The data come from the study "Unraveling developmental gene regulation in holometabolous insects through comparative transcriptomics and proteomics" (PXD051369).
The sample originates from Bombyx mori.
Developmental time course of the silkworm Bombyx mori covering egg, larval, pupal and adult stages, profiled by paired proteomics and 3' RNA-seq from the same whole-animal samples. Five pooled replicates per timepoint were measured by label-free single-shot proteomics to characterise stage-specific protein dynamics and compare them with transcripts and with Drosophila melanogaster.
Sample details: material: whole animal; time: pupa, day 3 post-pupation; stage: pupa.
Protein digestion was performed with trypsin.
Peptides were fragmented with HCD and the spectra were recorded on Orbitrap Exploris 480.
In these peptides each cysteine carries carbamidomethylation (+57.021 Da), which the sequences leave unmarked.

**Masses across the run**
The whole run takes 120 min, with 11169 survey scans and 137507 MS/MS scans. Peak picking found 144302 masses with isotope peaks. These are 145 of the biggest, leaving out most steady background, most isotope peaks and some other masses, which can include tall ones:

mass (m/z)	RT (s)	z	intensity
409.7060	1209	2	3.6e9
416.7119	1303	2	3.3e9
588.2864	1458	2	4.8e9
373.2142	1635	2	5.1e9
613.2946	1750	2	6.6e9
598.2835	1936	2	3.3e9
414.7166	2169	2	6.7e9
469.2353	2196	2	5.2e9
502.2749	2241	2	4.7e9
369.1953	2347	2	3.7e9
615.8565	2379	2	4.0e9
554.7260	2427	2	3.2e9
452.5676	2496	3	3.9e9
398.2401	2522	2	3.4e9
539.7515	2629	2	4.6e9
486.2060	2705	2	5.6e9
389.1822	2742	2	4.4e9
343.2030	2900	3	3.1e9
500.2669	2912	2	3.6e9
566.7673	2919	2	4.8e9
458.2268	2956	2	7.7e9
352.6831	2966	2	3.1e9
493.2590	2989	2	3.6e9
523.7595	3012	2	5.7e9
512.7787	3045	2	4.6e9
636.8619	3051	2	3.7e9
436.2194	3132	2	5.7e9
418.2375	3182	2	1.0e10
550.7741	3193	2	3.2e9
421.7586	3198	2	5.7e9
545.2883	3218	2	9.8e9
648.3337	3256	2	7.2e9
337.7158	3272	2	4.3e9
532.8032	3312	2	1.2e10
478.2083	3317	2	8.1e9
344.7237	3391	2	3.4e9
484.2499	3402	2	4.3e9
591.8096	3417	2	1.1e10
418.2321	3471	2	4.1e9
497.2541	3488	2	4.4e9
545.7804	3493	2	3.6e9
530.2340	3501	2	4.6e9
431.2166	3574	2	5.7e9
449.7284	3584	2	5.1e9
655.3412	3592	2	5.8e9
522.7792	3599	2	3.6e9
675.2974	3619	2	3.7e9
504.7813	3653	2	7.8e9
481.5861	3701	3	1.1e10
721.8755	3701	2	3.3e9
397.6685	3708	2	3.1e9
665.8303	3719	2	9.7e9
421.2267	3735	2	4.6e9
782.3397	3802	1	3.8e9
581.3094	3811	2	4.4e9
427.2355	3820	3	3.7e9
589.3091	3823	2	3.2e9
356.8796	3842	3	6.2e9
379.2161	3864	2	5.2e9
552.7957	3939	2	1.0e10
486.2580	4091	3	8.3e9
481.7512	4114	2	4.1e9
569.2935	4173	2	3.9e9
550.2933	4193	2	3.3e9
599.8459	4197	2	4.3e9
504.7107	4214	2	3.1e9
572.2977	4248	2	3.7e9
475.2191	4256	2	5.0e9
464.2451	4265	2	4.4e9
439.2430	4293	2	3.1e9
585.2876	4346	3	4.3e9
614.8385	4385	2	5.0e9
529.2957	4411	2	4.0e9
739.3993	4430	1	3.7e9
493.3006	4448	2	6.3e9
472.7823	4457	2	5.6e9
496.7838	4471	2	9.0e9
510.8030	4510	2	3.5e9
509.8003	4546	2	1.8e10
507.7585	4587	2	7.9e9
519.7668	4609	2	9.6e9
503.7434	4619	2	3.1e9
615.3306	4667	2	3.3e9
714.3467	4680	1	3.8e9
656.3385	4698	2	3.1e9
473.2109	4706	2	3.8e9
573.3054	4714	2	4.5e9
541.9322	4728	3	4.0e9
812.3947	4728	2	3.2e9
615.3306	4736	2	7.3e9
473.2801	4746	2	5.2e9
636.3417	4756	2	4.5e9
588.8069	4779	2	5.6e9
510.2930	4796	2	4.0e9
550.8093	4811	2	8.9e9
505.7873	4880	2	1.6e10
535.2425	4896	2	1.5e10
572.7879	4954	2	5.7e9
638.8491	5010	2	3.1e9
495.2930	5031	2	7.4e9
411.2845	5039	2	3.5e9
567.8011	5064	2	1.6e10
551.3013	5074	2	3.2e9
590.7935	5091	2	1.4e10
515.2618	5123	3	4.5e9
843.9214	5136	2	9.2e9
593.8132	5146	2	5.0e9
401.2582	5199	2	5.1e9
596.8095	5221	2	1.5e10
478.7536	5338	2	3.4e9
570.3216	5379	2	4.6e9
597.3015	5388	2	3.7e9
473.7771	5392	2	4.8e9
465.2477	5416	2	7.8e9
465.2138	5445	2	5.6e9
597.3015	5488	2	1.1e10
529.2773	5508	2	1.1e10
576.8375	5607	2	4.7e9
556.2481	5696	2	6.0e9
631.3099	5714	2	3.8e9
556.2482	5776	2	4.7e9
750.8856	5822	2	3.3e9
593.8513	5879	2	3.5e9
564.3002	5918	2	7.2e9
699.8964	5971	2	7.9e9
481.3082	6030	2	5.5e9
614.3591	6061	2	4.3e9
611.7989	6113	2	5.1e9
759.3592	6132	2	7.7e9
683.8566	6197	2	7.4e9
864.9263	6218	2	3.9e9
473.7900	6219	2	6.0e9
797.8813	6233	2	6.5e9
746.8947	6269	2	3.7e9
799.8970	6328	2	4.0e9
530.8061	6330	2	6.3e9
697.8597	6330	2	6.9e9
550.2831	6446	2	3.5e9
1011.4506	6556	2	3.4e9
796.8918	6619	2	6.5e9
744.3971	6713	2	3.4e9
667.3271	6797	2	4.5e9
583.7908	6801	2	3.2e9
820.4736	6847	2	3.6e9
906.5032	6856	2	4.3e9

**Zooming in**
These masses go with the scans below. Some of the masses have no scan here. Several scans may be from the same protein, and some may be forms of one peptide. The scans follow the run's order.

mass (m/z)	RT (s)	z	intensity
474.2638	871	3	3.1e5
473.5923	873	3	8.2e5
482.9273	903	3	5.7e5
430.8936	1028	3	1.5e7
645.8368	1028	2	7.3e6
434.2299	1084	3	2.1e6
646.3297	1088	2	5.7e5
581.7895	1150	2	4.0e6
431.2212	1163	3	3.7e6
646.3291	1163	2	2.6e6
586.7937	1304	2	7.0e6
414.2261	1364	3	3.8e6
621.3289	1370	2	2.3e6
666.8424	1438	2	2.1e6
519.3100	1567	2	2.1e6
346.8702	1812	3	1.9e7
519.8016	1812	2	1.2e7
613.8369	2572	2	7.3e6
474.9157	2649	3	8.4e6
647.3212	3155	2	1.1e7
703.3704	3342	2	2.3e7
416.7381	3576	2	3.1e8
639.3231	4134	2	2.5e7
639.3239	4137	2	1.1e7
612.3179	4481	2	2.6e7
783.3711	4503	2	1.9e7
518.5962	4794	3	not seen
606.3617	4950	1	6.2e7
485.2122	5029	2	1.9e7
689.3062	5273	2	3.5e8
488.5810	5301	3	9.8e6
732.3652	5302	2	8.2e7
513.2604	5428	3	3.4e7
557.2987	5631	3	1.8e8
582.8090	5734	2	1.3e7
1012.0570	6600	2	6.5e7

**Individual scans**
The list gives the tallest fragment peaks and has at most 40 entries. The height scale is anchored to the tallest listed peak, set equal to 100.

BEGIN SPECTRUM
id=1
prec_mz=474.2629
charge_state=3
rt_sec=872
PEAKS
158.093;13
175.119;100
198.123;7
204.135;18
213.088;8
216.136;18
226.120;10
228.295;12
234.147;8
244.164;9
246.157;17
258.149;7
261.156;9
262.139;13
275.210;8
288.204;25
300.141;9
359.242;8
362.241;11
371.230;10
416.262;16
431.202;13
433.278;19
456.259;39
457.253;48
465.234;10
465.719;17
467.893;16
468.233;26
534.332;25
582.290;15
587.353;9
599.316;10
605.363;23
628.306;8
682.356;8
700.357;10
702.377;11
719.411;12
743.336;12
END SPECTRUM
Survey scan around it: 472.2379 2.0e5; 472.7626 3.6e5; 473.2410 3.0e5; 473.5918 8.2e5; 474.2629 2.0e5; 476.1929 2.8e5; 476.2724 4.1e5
Annotation: 275.210 -> y2 | 362.241 -> y3 | 433.278 -> y4 | 534.332 -> y5 | 605.363 -> y6 | 719.411 -> y7 | 371.230 -> b3 | 599.316 -> b5 | 700.357 -> b6 | 587.353 -> y6-H2O | 702.377 -> y7-NH3 | 582.290 -> b5-NH3 | 682.356 -> b6-H2O
Proposed peptide: KLENNTNATASKK isolated at M+2
Confidence in the match: confident

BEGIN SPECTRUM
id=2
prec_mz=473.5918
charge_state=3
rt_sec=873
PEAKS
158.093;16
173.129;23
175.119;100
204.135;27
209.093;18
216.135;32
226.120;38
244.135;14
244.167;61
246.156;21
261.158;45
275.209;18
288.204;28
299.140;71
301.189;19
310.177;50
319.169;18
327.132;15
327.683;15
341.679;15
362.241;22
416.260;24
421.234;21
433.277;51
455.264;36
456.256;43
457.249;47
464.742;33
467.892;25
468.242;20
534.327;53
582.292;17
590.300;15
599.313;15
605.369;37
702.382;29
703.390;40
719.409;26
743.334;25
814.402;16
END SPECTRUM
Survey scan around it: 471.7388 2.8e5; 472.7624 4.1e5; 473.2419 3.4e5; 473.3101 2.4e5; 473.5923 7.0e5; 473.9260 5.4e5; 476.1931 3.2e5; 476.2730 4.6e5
Annotation: 275.209 -> y2 | 362.241 -> y3 | 433.277 -> y4 | 534.327 -> y5 | 605.369 -> y6 | 719.409 -> y7 | 599.313 -> b5 | 814.402 -> b7 | 702.382 -> y7-NH3 | 468.242 -> b4-NH3 | 582.292 -> b5-NH3 | 341.679 -> b6-H2O 2+
Proposed peptide: KLENNTNATASKK
Confidence in the match: confident

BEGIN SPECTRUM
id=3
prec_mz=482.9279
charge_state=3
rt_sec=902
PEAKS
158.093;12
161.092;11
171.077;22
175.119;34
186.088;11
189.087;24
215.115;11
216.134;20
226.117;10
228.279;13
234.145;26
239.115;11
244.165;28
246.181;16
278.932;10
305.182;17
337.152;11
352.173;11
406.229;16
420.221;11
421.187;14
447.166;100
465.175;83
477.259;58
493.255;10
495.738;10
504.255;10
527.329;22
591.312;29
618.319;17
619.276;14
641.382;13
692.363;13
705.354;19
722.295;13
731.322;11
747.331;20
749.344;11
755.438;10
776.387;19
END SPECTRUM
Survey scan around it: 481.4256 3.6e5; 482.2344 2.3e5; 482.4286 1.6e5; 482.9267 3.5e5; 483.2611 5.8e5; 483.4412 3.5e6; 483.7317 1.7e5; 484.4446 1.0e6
Annotation: 234.145 -> y2 | 305.182 -> y3 | 406.229 -> y4 | 477.259 -> y5 | 591.312 -> y6 | 692.363 -> y7 | 527.329 -> b4 | 641.382 -> b5 | 216.134 -> y2-H2O | 420.221 -> b7-NH3 2+
Proposed peptide: RKLENNTNATASK
Confidence in the match: confident

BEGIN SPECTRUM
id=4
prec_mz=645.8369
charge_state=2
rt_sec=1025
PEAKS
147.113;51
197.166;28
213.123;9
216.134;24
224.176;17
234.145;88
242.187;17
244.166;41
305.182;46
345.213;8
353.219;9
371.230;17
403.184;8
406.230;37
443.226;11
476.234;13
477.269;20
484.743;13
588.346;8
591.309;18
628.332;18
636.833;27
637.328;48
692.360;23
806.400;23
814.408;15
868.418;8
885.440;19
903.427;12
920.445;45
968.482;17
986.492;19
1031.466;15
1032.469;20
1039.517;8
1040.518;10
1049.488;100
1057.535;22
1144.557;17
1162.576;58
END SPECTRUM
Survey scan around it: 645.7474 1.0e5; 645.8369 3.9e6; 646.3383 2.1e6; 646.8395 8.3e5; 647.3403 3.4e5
Relative to scan 2, the neutral mass is about 128.09 Da lighter. The peaks in common include that scan's b7. Shifted by that mass: that scan's y2 to 147.113 (y1 here), y3 to 234.145 (y2 here), y4 to 305.182 (y3 here), y5 to 406.230 (y4 here), y6 to 477.269 (y5 here).
Annotation: 147.113 -> y1 | 234.145 -> y2 | 305.182 -> y3 | 406.230 -> y4 | 477.269 -> y5 | 591.309 -> y6 | 692.360 -> y7 | 806.400 -> y8 | 920.445 -> y9 | 1049.488 -> y10 | 1162.576 -> y11 | 242.187 -> b2 | 371.230 -> b3 | 814.408 -> b7 | 885.440 -> b8 | 443.226 -> b8 2+ | 986.492 -> b9 | 1057.535 -> b10 | 1144.557 -> b11 | 216.134 -> y2-H2O | 903.427 -> y9-NH3 | 1032.469 -> y10-NH3 | 224.176 -> b2-H2O | 353.219 -> b3-H2O | 868.418 -> b8-NH3 | 968.482 -> b9-H2O | 484.743 -> b9-H2O 2+ | 1039.517 -> b10-H2O | 636.833 -> parent-H2O 2+ | 637.328 -> parent-NH3 2+
Proposed peptide: KLENNTNATASK
Confidence in the match: confident

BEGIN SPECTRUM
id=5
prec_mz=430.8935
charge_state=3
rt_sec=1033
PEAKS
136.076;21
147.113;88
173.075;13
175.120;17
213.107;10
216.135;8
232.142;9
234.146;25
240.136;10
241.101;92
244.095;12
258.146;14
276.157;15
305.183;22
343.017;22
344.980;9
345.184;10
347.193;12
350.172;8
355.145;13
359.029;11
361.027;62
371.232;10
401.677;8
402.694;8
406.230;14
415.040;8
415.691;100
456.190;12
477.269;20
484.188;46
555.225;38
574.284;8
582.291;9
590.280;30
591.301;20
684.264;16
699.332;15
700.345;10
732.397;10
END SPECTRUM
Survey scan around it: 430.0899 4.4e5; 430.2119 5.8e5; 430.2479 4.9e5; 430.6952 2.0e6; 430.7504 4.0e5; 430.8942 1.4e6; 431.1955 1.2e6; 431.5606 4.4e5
Same neutral mass as scan 4, in a different charge state and at about the same time. Recurring here: scan 4's b3, y1, y2, y3, y4 and y5.
Annotation: 147.113 -> y1 | 234.146 -> y2 | 305.183 -> y3 | 406.230 -> y4 | 477.269 -> y5 | 371.232 -> b3 | 216.135 -> y2-H2O | 574.284 -> y6-NH3 | 582.291 -> b5-NH3
Proposed peptide: KLENNTNATASK
Confidence in the match: confident

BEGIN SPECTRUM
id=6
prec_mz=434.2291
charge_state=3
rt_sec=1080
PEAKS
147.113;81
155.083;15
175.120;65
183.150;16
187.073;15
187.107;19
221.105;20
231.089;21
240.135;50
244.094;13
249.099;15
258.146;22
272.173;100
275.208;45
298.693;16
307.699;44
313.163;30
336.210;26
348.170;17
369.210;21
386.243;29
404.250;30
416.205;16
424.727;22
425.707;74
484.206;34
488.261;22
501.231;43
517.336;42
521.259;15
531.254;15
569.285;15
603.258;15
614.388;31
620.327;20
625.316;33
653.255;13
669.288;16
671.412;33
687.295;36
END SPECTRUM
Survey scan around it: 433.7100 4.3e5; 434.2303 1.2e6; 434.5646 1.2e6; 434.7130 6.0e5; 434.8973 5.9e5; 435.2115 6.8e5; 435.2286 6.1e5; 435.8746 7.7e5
Annotation: 147.113 -> y1 | 275.208 -> y2 | 404.250 -> y3 | 517.336 -> y4 | 614.388 -> y5 | 307.699 -> y5 2+ | 671.412 -> y6 | 336.210 -> y6 2+ | 258.146 -> b2 | 501.231 -> b4 | 687.295 -> b6 | 386.243 -> y3-H2O | 298.693 -> y5-H2O 2+ | 240.135 -> b2-H2O | 484.206 -> b4-NH3 | 669.288 -> b6-H2O | 155.083 -> int. GP | 187.073 -> int. EG | 244.094 -> int. EN
Proposed peptide: KENEEGPIEKK
Confidence in the match: confident

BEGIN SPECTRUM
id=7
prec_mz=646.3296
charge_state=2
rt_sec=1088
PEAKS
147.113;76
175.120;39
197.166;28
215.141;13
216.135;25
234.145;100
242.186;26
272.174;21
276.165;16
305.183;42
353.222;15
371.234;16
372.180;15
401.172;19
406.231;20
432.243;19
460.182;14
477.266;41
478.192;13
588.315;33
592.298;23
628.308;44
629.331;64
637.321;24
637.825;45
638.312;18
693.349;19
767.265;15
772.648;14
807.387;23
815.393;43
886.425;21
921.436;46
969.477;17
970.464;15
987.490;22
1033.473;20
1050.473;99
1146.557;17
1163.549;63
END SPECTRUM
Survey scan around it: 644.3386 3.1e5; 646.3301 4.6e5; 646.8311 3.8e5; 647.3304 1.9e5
Against scan 4, this peptide measures about 0.99 Da heavier. Recurring here: scan 4's b2, b3, y1, y2, y3, y4 and y5. Moved by the same mass: that scan's b7 to 815.393, b8 to 886.425, b9 to 987.490, y6 to 592.298, y7 to 693.349.
Annotation: 147.113 -> y1 | 234.145 -> y2 | 305.183 -> y3 | 406.231 -> y4 | 477.266 -> y5 | 592.298 -> y6 | 693.349 -> y7 | 807.387 -> y8 | 921.436 -> y9 | 1050.473 -> y10 | 1163.549 -> y11 | 242.186 -> b2 | 371.234 -> b3 | 815.393 -> b7 | 886.425 -> b8 | 987.490 -> b9 | 216.135 -> y2-H2O | 353.222 -> b3-H2O | 969.477 -> b9-H2O | 970.464 -> b9-NH3 | 637.321 -> parent-H2O 2+ | 637.825 -> parent-NH3 2+
Proposed peptide: KLENNTN(+0.98)ATASK
Confidence in the match: confident

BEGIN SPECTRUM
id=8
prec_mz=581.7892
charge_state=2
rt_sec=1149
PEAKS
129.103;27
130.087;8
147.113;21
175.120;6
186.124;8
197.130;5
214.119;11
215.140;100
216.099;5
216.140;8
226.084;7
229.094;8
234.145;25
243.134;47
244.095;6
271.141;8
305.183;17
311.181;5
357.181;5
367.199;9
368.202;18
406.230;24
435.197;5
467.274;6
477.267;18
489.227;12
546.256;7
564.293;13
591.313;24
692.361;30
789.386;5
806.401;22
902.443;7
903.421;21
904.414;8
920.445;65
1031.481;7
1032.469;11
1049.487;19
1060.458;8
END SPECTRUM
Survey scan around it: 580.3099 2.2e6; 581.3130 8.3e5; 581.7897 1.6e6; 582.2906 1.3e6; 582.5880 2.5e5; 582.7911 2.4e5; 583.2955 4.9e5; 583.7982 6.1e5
Compared with scan 5, the neutral mass is about 128.09 Da lighter. Recurring here: that scan's y1, y2, y3, y4 and y5. Shifted by that mass: scan 5's b3 to 243.134 (b2 here).
Annotation: 147.113 -> y1 | 234.145 -> y2 | 305.183 -> y3 | 406.230 -> y4 | 477.267 -> y5 | 591.313 -> y6 | 692.361 -> y7 | 806.401 -> y8 | 920.445 -> y9 | 1049.487 -> y10 | 243.134 -> b2 | 357.181 -> b3 | 129.103 -> y1-H2O | 130.087 -> y1-NH3 | 902.443 -> y9-H2O | 903.421 -> y9-NH3 | 1031.481 -> y10-H2O | 1032.469 -> y10-NH3 | 215.140 -> a2 | 216.099 -> int. NT | 226.084 -> int. EN-H2O | 229.094 -> int. NN | 244.095 -> int. EN
Proposed peptide: LENNTNATASK
Confidence in the match: confident

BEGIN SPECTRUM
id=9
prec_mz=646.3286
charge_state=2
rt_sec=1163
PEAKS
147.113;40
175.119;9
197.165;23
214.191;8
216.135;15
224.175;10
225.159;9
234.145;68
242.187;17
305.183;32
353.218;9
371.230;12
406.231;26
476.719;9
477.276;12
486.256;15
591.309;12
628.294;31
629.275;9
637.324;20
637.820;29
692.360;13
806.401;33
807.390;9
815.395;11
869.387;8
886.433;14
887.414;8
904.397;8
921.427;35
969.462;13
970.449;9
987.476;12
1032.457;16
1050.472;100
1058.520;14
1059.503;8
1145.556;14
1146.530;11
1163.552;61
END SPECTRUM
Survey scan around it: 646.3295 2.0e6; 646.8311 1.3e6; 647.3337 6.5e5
Same precursor as scan 7. A modification may sit on another residue here, which would move the fragments between the two sites. Recurring here: that scan's b9, y1, y2, y3, y4, y9, y10 and y11.
Annotation: 147.113 -> y1 | 234.145 -> y2 | 305.183 -> y3 | 406.231 -> y4 | 591.309 -> y6 | 692.360 -> y7 | 806.401 -> y8 | 921.427 -> y9 | 1050.472 -> y10 | 1163.552 -> y11 | 242.187 -> b2 | 371.230 -> b3 | 486.256 -> b4 | 815.395 -> b7 | 886.433 -> b8 | 987.476 -> b9 | 1058.520 -> b10 | 1145.556 -> b11 | 216.135 -> y2-H2O | 904.397 -> y9-NH3 | 1032.457 -> y10-H2O | 1146.530 -> y11-NH3 | 224.175 -> b2-H2O | 225.159 -> b2-NH3 | 353.218 -> b3-H2O | 969.462 -> b9-H2O | 970.449 -> b9-NH3 | 214.191 -> a2 | 637.324 -> parent-H2O 2+ | 637.820 -> parent-NH3 2+
Proposed peptide: KLEN(+0.98)NTNATASK
Confidence in the match: probable
Could also be: KLENN(+0.98)TNATASK (unlikely)

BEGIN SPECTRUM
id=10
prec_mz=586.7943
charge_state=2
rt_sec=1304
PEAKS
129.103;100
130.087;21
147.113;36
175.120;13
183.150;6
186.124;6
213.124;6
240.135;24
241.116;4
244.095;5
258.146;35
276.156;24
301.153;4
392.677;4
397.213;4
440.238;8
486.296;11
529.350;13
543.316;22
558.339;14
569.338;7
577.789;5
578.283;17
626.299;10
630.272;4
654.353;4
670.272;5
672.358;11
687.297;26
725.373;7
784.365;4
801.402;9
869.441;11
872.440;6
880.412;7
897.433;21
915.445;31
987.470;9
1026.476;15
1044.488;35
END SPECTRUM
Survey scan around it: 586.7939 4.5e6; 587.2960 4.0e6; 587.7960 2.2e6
Against scan 6, this peptide measures about 128.09 Da lighter. Recurring here: that scan's b2, b6 and y1. Moved by the same mass: scan 6's y3 to 276.156 (y2 here), y5 to 486.296 (y4 here), y6 to 543.316 (y5 here).
Annotation: 147.113 -> y1 | 276.156 -> y2 | 486.296 -> y4 | 543.316 -> y5 | 672.358 -> y6 | 801.402 -> y7 | 915.445 -> y8 | 1044.488 -> y9 | 258.146 -> b2 | 630.272 -> b5 | 687.297 -> b6 | 392.677 -> b7 2+ | 897.433 -> b8 | 1026.476 -> b9 | 129.103 -> y1-H2O | 130.087 -> y1-NH3 | 654.353 -> y6-H2O | 240.135 -> b2-H2O | 241.116 -> b2-NH3 | 670.272 -> b6-NH3 | 880.412 -> b8-NH3 | 869.441 -> a8 | 577.789 -> parent-H2O 2+ | 578.283 -> parent-NH3 2+ | 244.095 -> int. EN | 397.213 -> int. EGPI
Proposed peptide: KENEEGPIEK
Confidence in the match: confident

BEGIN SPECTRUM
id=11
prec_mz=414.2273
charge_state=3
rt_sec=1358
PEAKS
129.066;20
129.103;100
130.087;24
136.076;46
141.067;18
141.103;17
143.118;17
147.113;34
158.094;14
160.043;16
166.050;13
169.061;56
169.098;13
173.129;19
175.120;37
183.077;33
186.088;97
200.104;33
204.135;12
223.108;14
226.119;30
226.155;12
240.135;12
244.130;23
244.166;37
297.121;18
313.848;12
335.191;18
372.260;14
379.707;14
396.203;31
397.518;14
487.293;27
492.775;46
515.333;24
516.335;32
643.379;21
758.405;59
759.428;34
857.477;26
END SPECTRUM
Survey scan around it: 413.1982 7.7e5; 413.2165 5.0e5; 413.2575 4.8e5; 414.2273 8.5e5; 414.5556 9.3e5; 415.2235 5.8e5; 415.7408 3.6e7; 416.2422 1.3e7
Annotation: 147.113 -> y1 | 244.166 -> y2 | 372.260 -> y3 | 487.293 -> y4 | 643.379 -> y6 | 492.775 -> y9 2+ | 200.104 -> b2 | 129.103 -> y1-H2O | 130.087 -> y1-NH3 | 226.155 -> y2-H2O | 183.077 -> b2-NH3
Proposed peptide: AQGQVNGVDKPK
Confidence in the match: confident

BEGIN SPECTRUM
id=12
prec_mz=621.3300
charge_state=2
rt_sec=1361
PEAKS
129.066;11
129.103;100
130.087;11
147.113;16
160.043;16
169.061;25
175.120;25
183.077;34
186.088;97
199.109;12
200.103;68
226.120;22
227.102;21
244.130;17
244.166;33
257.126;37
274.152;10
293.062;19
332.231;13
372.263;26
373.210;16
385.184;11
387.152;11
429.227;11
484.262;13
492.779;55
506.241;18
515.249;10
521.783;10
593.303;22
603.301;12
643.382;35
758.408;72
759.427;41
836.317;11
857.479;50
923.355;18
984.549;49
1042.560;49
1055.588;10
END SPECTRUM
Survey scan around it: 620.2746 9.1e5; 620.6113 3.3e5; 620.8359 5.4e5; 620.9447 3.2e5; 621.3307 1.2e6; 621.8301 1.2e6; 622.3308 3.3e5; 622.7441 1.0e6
Against scan 11, the neutral mass is about 0.99 Da heavier. Recurring here: that scan's b2, y1, y2, y3 and y6.
Annotation: 147.113 -> y1 | 244.166 -> y2 | 372.263 -> y3 | 643.382 -> y6 | 758.408 -> y7 | 857.479 -> y8 | 1042.560 -> y10 | 521.783 -> y10 2+ | 200.103 -> b2 | 257.126 -> b3 | 385.184 -> b4 | 129.103 -> y1-H2O | 130.087 -> y1-NH3 | 484.262 -> y9-H2O 2+ | 183.077 -> b2-NH3 | 186.088 -> int. QG | 244.130 -> int. DK | 387.152 -> int. N(+0.98)GVD
Proposed peptide: AQGQVN(+0.98)GVDKPK
Confidence in the match: confident

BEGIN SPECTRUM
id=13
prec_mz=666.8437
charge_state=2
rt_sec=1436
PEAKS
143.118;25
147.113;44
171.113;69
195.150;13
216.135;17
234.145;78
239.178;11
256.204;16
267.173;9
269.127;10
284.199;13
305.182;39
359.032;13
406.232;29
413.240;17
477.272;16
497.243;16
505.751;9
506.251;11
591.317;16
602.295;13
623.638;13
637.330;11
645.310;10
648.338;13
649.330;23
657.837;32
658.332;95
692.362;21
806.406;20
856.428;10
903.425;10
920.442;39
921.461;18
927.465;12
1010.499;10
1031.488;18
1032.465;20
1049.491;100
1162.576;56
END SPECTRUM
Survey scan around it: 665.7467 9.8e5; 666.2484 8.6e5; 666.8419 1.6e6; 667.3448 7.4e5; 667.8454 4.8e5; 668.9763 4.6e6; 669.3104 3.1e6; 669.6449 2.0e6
Compared with scan 4, the neutral mass is about 42.01 Da heavier. Recurring here: that scan's y4, y5, y6, y7, y8, y9, y10 and y11. Moved by the same mass: that scan's b2 to 284.199, b3 to 413.240, b7 to 856.428, b8 to 927.465.
Annotation: 147.113 -> y1 | 234.145 -> y2 | 305.182 -> y3 | 406.232 -> y4 | 477.272 -> y5 | 591.317 -> y6 | 692.362 -> y7 | 806.406 -> y8 | 920.442 -> y9 | 1049.491 -> y10 | 1162.576 -> y11 | 171.113 -> b1 | 284.199 -> b2 | 413.240 -> b3 | 856.428 -> b7 | 927.465 -> b8 | 216.135 -> y2-H2O | 903.425 -> y9-NH3 | 1031.488 -> y10-H2O | 1032.465 -> y10-NH3 | 267.173 -> b2-NH3 | 1010.499 -> b9-H2O | 505.751 -> b9-H2O 2+ | 506.251 -> b9-NH3 2+ | 143.118 -> a1 | 256.204 -> a2 | 657.837 -> parent-H2O 2+ | 658.332 -> parent-NH3 2+
Proposed peptide: (+42.01)-KLENNTNATASK
Confidence in the match: probable

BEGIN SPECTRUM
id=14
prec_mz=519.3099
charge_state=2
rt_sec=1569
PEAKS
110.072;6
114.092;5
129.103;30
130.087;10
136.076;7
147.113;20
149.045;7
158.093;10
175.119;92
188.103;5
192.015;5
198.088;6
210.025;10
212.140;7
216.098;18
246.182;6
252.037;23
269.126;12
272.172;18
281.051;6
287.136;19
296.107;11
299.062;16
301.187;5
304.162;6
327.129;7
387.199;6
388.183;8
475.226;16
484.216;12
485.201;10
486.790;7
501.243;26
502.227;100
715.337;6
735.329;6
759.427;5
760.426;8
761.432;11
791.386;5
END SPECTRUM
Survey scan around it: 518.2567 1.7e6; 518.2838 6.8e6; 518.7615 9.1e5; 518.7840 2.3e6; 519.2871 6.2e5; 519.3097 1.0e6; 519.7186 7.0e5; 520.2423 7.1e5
Annotation: 147.113 -> y1 | 301.187 -> y3 | 129.103 -> y1-H2O | 130.087 -> y1-NH3
Proposed peptide: LGNGPVAKPGK
Confidence in the match: possible

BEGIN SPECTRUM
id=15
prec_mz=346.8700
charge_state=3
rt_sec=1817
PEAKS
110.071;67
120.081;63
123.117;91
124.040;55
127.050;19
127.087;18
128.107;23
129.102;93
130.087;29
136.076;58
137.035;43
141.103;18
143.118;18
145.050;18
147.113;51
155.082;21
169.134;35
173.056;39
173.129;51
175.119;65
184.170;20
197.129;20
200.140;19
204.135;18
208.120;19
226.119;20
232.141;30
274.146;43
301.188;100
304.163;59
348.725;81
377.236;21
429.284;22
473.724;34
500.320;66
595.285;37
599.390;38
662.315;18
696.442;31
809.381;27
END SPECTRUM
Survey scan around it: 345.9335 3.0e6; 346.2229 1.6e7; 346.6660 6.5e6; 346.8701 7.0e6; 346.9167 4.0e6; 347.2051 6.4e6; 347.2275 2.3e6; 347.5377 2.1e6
Annotation: 147.113 -> y1 | 204.135 -> y2 | 301.188 -> y3 | 429.284 -> y4 | 500.320 -> y5 | 599.390 -> y6 | 696.442 -> y7 | 348.725 -> y7 2+ | 377.236 -> y8 2+ | 129.102 -> y1-H2O | 130.087 -> y1-NH3 | 143.118 -> a2
Proposed peptide: LGN(+0.98)GPVAKPGK
Confidence in the match: probable

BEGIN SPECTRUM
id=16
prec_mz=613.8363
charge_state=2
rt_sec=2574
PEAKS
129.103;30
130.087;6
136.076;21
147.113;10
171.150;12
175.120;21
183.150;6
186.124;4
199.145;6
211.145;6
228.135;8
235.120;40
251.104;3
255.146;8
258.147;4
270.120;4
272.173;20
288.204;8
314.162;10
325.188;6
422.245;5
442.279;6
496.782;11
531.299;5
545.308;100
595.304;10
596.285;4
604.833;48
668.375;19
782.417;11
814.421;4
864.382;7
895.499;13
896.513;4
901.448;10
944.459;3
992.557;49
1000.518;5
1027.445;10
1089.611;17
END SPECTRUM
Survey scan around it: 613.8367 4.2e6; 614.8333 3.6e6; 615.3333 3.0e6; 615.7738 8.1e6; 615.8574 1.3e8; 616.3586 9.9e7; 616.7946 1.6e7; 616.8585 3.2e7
Annotation: 175.120 -> y1 | 272.173 -> y2 | 442.279 -> y4 | 668.375 -> y6 | 782.417 -> y7 | 895.499 -> y8 | 992.557 -> y9 | 496.782 -> y9 2+ | 1089.611 -> y10 | 545.308 -> y10 2+ | 235.120 -> b2 | 255.146 -> y2-NH3 | 314.162 -> b3-H2O | 604.833 -> parent-H2O 2+ | 183.150 -> int. PL-CO | 211.145 -> int. PL | 228.135 -> int. LN | 325.188 -> int. PLN
Proposed peptide: HPPLNPEVAPR
Confidence in the match: confident

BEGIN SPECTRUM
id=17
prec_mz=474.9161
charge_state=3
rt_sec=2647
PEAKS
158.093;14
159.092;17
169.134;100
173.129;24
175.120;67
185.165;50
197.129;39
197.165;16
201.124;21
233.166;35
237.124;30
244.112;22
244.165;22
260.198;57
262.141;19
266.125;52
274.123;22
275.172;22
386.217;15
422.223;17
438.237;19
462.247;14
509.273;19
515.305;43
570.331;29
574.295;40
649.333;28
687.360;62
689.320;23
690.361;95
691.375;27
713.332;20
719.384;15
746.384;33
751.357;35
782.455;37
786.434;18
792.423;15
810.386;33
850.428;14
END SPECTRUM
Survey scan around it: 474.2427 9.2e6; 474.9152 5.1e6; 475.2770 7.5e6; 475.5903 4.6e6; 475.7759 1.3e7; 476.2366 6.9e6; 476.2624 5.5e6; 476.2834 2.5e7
Annotation: 275.172 -> y3 | 438.237 -> y4 | 509.273 -> y5 | 713.332 -> y7 | 810.386 -> y8 | 515.305 -> b4 | 574.295 -> b10 2+ | 201.124 -> y2-NH3 | 649.333 -> y7-CH4SO | 746.384 -> y8-CH4SO | 169.134 -> b3-H2O 2+
Proposed peptide: KIICPPGM(+15.99)AYGAK isolated at M+1
Confidence in the match: probable

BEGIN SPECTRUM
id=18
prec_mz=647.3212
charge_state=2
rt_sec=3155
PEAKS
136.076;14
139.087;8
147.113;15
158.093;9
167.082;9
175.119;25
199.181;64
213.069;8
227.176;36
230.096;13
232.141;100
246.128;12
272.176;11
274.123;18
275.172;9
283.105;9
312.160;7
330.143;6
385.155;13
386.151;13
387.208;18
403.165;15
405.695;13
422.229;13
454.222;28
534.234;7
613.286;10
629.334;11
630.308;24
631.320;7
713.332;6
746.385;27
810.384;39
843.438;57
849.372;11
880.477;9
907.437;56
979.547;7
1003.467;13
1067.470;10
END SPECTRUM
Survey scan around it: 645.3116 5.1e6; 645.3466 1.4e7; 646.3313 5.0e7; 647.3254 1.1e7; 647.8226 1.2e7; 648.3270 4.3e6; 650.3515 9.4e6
Annotation: 147.113 -> y1 | 275.172 -> y3 | 713.332 -> y7 | 810.384 -> y8 | 405.695 -> y8 2+ | 907.437 -> y9 | 454.222 -> y9 2+ | 1067.470 -> y10 | 534.234 -> y10 2+ | 227.176 -> b2 | 387.208 -> b3 | 746.385 -> y8-CH4SO | 843.438 -> y9-CH4SO | 1003.467 -> y10-CH4SO | 199.181 -> a2 | 246.128 -> int. IC-CO | 274.123 -> int. IC | 136.076 -> imm(Y)
Proposed peptide: IICPPGM(+15.99)AYGAK
Confidence in the match: confident

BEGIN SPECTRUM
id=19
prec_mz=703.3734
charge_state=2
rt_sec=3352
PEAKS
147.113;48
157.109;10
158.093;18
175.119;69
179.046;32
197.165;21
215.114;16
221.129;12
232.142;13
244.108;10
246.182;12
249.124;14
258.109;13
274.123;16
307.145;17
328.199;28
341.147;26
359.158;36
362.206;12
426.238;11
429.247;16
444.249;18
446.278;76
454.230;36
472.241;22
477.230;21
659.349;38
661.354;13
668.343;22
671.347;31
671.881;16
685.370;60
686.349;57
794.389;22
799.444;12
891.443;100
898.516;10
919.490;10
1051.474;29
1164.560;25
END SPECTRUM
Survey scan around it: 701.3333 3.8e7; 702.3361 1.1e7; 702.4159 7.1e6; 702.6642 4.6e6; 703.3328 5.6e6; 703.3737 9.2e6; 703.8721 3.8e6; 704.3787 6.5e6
Annotation: 147.113 -> y1 | 794.389 -> y8 | 891.443 -> y9 | 1051.474 -> y10 | 1164.560 -> y11
Proposed peptide: KIICPPGMAYGAK
Confidence in the match: probable

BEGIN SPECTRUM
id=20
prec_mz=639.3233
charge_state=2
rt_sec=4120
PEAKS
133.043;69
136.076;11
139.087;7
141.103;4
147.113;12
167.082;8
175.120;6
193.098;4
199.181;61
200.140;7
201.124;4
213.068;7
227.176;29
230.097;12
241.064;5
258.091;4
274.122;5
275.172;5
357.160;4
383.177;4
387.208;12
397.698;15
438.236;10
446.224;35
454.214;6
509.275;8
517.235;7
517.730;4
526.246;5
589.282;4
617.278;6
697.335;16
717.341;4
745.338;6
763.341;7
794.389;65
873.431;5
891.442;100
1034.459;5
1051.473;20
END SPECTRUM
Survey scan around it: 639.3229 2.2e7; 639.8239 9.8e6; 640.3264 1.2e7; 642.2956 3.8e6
Relative to scan 18, the neutral mass is about 16.00 Da lighter. Recurring here: scan 18's b2, b3, y1 and y3. Moved by the same mass, divided by the ion's charge: that scan's y7 to 697.335, y8 to 794.389, y8 2+ to 397.698, y9 to 891.442, y9 2+ to 446.224.
Annotation: 147.113 -> y1 | 275.172 -> y3 | 438.236 -> y4 | 509.275 -> y5 | 697.335 -> y7 | 794.389 -> y8 | 397.698 -> y8 2+ | 891.442 -> y9 | 446.224 -> y9 2+ | 1051.473 -> y10 | 526.246 -> y10 2+ | 227.176 -> b2 | 387.208 -> b3 | 200.140 -> y2-H2O | 201.124 -> y2-NH3 | 517.730 -> y10-NH3 2+ | 199.181 -> a2 | 230.097 -> int. CP-CO | 258.091 -> int. CP | 274.122 -> int. IC | 357.160 -> int. PGMA | 383.177 -> int. PPGM | 454.214 -> int. PPGMA | 617.278 -> int. PPGMAY | 133.043 -> imm(C(cam)) | 136.076 -> imm(Y)
Proposed peptide: IICPPGMAYGAK
Confidence in the match: confident

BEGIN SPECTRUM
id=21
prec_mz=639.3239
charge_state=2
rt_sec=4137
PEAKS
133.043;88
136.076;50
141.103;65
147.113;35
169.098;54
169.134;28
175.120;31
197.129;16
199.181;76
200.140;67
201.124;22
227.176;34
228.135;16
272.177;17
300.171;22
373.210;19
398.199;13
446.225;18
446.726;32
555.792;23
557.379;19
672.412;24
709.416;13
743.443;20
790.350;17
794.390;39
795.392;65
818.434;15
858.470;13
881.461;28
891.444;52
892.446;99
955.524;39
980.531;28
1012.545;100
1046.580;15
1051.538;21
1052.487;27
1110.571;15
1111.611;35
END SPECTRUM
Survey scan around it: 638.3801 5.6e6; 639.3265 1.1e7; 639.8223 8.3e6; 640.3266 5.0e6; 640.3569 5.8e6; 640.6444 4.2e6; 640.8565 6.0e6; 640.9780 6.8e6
Same precursor as scan 20 and at about the same time. Shared peaks include that scan's b2, y1, y8, y9 and y9 2+.
Annotation: 147.113 -> y1 | 794.390 -> y8 | 891.444 -> y9 | 446.225 -> y9 2+ | 227.176 -> b2 | 200.140 -> y2-H2O | 201.124 -> y2-NH3 | 199.181 -> a2 | 133.043 -> imm(C(cam)) | 136.076 -> imm(Y)
Proposed peptide: IICPPGMAYGAK
Confidence in the match: probable

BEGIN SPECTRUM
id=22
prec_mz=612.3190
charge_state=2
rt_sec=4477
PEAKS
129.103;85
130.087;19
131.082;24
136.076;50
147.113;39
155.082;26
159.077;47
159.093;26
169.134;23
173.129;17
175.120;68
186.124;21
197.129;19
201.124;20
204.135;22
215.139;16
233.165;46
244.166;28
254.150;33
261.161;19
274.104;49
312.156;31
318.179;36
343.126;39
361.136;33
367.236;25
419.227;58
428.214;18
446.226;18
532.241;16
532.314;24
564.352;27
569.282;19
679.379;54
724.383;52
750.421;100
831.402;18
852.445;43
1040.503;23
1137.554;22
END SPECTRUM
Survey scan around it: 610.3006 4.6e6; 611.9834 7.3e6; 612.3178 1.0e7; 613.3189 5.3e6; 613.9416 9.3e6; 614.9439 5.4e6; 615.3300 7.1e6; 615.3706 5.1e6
Annotation: 147.113 -> y1 | 204.135 -> y2 | 318.179 -> y3 | 419.227 -> y4 | 532.314 -> y5 | 679.379 -> y6 | 750.421 -> y7 | 159.077 -> b2 | 274.104 -> b3 | 361.136 -> b4 | 129.103 -> y1-H2O | 130.087 -> y1-NH3 | 186.124 -> y2-H2O | 343.126 -> b4-H2O | 131.082 -> a2 | 173.129 -> int. SI-CO | 197.129 -> int. LT-H2O | 201.124 -> int. SI | 215.139 -> int. LT | 233.165 -> int. FL-CO | 261.161 -> int. FL
Proposed peptide: TGDSIAFLTNGK
Confidence in the match: confident

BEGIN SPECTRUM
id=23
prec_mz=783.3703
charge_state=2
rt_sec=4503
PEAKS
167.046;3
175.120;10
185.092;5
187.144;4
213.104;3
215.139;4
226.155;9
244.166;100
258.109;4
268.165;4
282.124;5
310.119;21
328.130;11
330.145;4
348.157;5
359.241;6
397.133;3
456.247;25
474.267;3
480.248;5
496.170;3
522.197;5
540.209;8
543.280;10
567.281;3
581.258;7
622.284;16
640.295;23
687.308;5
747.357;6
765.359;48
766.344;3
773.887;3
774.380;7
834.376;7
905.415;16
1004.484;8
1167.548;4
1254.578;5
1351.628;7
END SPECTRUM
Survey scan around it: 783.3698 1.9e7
Annotation: -
Proposed peptide: unidentified

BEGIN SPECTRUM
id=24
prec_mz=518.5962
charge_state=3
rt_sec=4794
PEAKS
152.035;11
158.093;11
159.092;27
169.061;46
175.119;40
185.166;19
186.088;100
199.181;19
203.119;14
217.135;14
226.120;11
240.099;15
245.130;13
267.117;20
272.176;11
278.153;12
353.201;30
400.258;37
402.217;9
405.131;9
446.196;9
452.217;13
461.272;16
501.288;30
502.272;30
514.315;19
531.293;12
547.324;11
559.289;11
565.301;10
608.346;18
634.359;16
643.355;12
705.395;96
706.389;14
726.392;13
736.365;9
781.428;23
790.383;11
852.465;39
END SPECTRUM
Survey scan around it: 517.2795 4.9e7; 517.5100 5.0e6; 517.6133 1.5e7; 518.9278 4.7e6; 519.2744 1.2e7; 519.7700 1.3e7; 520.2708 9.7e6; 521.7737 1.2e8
Annotation: 175.119 -> y1 | 514.315 -> y4 | 643.355 -> y5 | 790.383 -> y6 | 158.093 -> y1-NH3 | 726.392 -> y6-CH4SO | 267.117 -> a2 | 159.092 -> imm(W)
Proposed peptide: M(+15.99)FWGLIM(+15.99)EPNKR
Confidence in the match: probable

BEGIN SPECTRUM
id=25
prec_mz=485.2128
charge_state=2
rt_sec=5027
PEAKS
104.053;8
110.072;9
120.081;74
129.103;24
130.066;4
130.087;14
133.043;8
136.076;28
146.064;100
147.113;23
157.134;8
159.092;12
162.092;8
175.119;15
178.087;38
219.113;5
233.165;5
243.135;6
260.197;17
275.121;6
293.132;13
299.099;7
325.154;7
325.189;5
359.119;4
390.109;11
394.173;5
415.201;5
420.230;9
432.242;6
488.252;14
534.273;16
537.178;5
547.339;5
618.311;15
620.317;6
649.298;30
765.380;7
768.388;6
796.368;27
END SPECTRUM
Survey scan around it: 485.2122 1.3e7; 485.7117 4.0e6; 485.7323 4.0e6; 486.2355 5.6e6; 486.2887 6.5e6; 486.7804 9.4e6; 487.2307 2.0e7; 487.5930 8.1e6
Annotation: 147.113 -> y1 | 260.197 -> y2 | 420.230 -> y3 | 534.273 -> y4 | 649.298 -> y5 | 325.154 -> y5 2+ | 796.368 -> y6 | 129.103 -> y1-H2O | 130.087 -> y1-NH3 | 146.064 -> a1 | 293.132 -> a2 | 390.109 -> int. DNC | 537.178 -> int. FDNC | 104.053 -> imm(M) | 120.081 -> imm(F) | 133.043 -> imm(C(cam))
Proposed peptide: (+26.02)-M(+15.99)FDNCLK
Confidence in the match: probable

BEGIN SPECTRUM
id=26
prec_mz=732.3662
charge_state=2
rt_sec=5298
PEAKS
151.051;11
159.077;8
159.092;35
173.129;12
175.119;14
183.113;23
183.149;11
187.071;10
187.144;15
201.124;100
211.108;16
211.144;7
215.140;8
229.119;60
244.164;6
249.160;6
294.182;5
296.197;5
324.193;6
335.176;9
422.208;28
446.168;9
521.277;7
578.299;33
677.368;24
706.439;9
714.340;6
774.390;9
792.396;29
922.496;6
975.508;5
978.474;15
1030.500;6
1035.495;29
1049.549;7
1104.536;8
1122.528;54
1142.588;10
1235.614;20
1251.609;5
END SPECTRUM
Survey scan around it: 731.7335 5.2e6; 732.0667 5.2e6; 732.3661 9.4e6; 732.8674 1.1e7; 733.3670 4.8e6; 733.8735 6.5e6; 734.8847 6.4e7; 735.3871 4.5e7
Annotation: 335.176 -> y3 | 422.208 -> y4 | 521.277 -> y5 | 578.299 -> y6 | 677.368 -> y7 | 792.396 -> y8 | 978.474 -> y9 | 1035.495 -> y10 | 1122.528 -> y11 | 1235.614 -> y12 | 229.119 -> b2 | 774.390 -> y8-H2O | 211.108 -> b2-H2O | 324.193 -> b3-H2O | 201.124 -> a2 | 446.168 -> int. SGWD | 159.092 -> imm(W)
Proposed peptide: EVISGWDVGVSGMK
Confidence in the match: confident

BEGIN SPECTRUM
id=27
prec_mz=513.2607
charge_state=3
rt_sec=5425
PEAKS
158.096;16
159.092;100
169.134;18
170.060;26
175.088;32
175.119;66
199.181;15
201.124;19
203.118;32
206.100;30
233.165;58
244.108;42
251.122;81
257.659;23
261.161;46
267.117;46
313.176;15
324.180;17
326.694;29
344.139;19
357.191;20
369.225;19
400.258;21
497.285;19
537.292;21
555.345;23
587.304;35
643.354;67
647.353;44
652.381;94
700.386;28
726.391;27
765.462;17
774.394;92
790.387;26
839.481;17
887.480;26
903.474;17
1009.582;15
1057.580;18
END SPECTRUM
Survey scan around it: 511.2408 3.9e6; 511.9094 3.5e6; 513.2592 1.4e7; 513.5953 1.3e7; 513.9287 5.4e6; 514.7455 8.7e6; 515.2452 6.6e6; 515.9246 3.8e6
Compared with scan 24, this peptide measures about 16.01 Da lighter. Shared peaks include scan 24's y1, y5 and y6.
Annotation: 175.119 -> y1 | 257.659 -> y4 2+ | 643.354 -> y5 | 790.387 -> y6 | 903.474 -> y7 | 537.292 -> y9 2+ | 497.285 -> y4-NH3 | 313.176 -> y5-H2O 2+ | 726.391 -> y6-CH4SO | 839.481 -> y7-CH4SO | 1009.582 -> y9-CH4SO | 251.122 -> a2 | 357.191 -> int. WGL | 159.092 -> imm(W)
Proposed peptide: MFWGLIM(+15.99)EPNKR
Confidence in the match: possible
Could also be: M(+15.99)FWGLIMEPNKR (possible)

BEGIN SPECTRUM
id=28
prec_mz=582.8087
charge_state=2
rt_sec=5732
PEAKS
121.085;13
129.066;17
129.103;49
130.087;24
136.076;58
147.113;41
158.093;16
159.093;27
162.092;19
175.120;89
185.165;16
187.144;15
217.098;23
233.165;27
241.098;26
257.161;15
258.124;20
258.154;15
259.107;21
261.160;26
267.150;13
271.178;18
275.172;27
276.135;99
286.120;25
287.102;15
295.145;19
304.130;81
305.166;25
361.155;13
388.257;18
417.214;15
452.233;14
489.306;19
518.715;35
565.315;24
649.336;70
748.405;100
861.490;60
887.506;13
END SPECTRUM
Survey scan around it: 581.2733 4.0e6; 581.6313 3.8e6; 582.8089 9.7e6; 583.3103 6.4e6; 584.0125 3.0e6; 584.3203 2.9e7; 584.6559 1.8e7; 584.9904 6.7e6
Annotation: 147.113 -> y1 | 275.172 -> y2 | 388.257 -> y3 | 489.306 -> y4 | 649.336 -> y5 | 748.405 -> y6 | 861.490 -> y7 | 304.130 -> b2 | 417.214 -> b3 | 129.103 -> y1-H2O | 130.087 -> y1-NH3 | 257.161 -> y2-H2O | 286.120 -> b2-H2O | 287.102 -> b2-NH3 | 129.066 -> a1 | 276.135 -> a2 | 233.165 -> int. FL-CO | 261.160 -> int. FL | 361.155 -> int. VCT
Proposed peptide: (+42.01)-NFLVCTLQK
Confidence in the match: likely

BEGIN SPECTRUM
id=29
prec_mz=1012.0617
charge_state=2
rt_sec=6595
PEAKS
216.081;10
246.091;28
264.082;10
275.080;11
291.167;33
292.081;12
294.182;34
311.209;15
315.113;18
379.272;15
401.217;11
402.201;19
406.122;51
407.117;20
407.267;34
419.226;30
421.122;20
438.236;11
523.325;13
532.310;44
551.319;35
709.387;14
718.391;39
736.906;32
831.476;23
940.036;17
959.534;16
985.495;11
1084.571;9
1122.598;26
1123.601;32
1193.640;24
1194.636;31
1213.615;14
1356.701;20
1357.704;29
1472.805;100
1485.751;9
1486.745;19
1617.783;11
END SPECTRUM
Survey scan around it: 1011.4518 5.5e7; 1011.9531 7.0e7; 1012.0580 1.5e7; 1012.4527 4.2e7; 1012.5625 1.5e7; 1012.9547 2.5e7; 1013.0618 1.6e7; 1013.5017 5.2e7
Annotation: 1472.805 -> y13 | 736.906 -> y13 2+ | 940.036 -> y17 2+ | 438.236 -> b5 | 551.319 -> b6 | 523.325 -> a6 | 294.182 -> int. PPV | 407.267 -> int. PPVI
Proposed peptide: GSPPVIPPNSTLVFEVELK
Confidence in the match: possible
Apparently also in the isolation window: MNCMEYAYQLWLQGSK (2+), giving 246.091 -> b2 | 291.167 -> y3 | 406.122 -> b3 | 419.226 -> y4 | 532.310 -> y5 | 718.391 -> y6 | 831.476 -> y7 | 959.534 -> y8 | 1122.598 -> y9 | 1193.640 -> y10 | 1356.701 -> y11 | 1485.751 -> y12

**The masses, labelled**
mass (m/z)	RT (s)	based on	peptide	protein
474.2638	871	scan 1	KLENNTNATASKK isolated at M+2	FKBP45
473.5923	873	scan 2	KLENNTNATASKK	FKBP45
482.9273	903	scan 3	RKLENNTNATASK	FKBP45
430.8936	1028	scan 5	KLENNTNATASK	FKBP45
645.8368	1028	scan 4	KLENNTNATASK	FKBP45
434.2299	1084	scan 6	KENEEGPIEKK	FKBP45
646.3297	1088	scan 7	KLENNTN(+0.98)ATASK	FKBP45
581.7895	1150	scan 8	LENNTNATASK	FKBP45
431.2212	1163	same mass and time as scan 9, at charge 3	KLEN(+0.98)NTNATASK (site uncertain)	FKBP45
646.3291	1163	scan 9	KLEN(+0.98)NTNATASK (site uncertain)	FKBP45
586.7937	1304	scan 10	KENEEGPIEK	FKBP45
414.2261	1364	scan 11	AQGQVNGVDKPK	FKBP45
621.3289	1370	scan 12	AQGQVN(+0.98)GVDKPK	FKBP45
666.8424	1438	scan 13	(+42.01)-KLENNTNATASK	FKBP45
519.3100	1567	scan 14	LGNGPVAKPGK (uncertain)	FKBP45, if the peptide is right
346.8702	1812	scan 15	LGN(+0.98)GPVAKPGK	FKBP45
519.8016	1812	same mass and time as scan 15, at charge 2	LGN(+0.98)GPVAKPGK	FKBP45
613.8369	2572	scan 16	HPPLNPEVAPR	AAA+ ATPase domain-containing protein (A0A8R2HPH1)
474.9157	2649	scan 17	KIICPPGM(+15.99)AYGAK isolated at M+1	FKBP45
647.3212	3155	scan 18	IICPPGM(+15.99)AYGAK	FKBP45
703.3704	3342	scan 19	KIICPPGMAYGAK	FKBP45
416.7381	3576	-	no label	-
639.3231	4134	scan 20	IICPPGMAYGAK	FKBP45
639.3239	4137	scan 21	IICPPGMAYGAK	FKBP45
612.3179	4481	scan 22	TGDSIAFLTNGK	FKBP45
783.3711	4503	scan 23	no label	-
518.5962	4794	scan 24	M(+15.99)FWGLIM(+15.99)EPNKR	FKBP45
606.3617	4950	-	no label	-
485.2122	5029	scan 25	(+26.02)-M(+15.99)FDNCLK	FKBP45
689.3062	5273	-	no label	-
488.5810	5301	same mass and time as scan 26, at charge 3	EVISGWDVGVSGMK	FKBP45
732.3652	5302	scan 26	EVISGWDVGVSGMK	FKBP45
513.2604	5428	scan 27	MFWGLIM(+15.99)EPNKR (site uncertain)	FKBP45
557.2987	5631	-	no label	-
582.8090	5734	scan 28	(+42.01)-NFLVCTLQK (uncertain)	FKBP45, if the peptide is right
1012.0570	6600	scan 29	GSPPVIPPNSTLVFEVELK (uncertain)	FKBP45, if the peptide is right

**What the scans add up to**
- Scans 1, 2, 3, 4, 5, 6, 7, 8, 9, 10, 11, 12, 13, 15, 17, 18, 19, 20, 21, 22, 24, 25, 26 and 27: 14 peptides of FK506-binding protein (FKBP45, Q4JI71). These scans cover residues 1-12, 70-81, 120-133, 250-261, 279-289, 305-315, 331-337, 349-362 and 368-380 of its 402 residues. Scans 14, 28 and 29 may belong here too.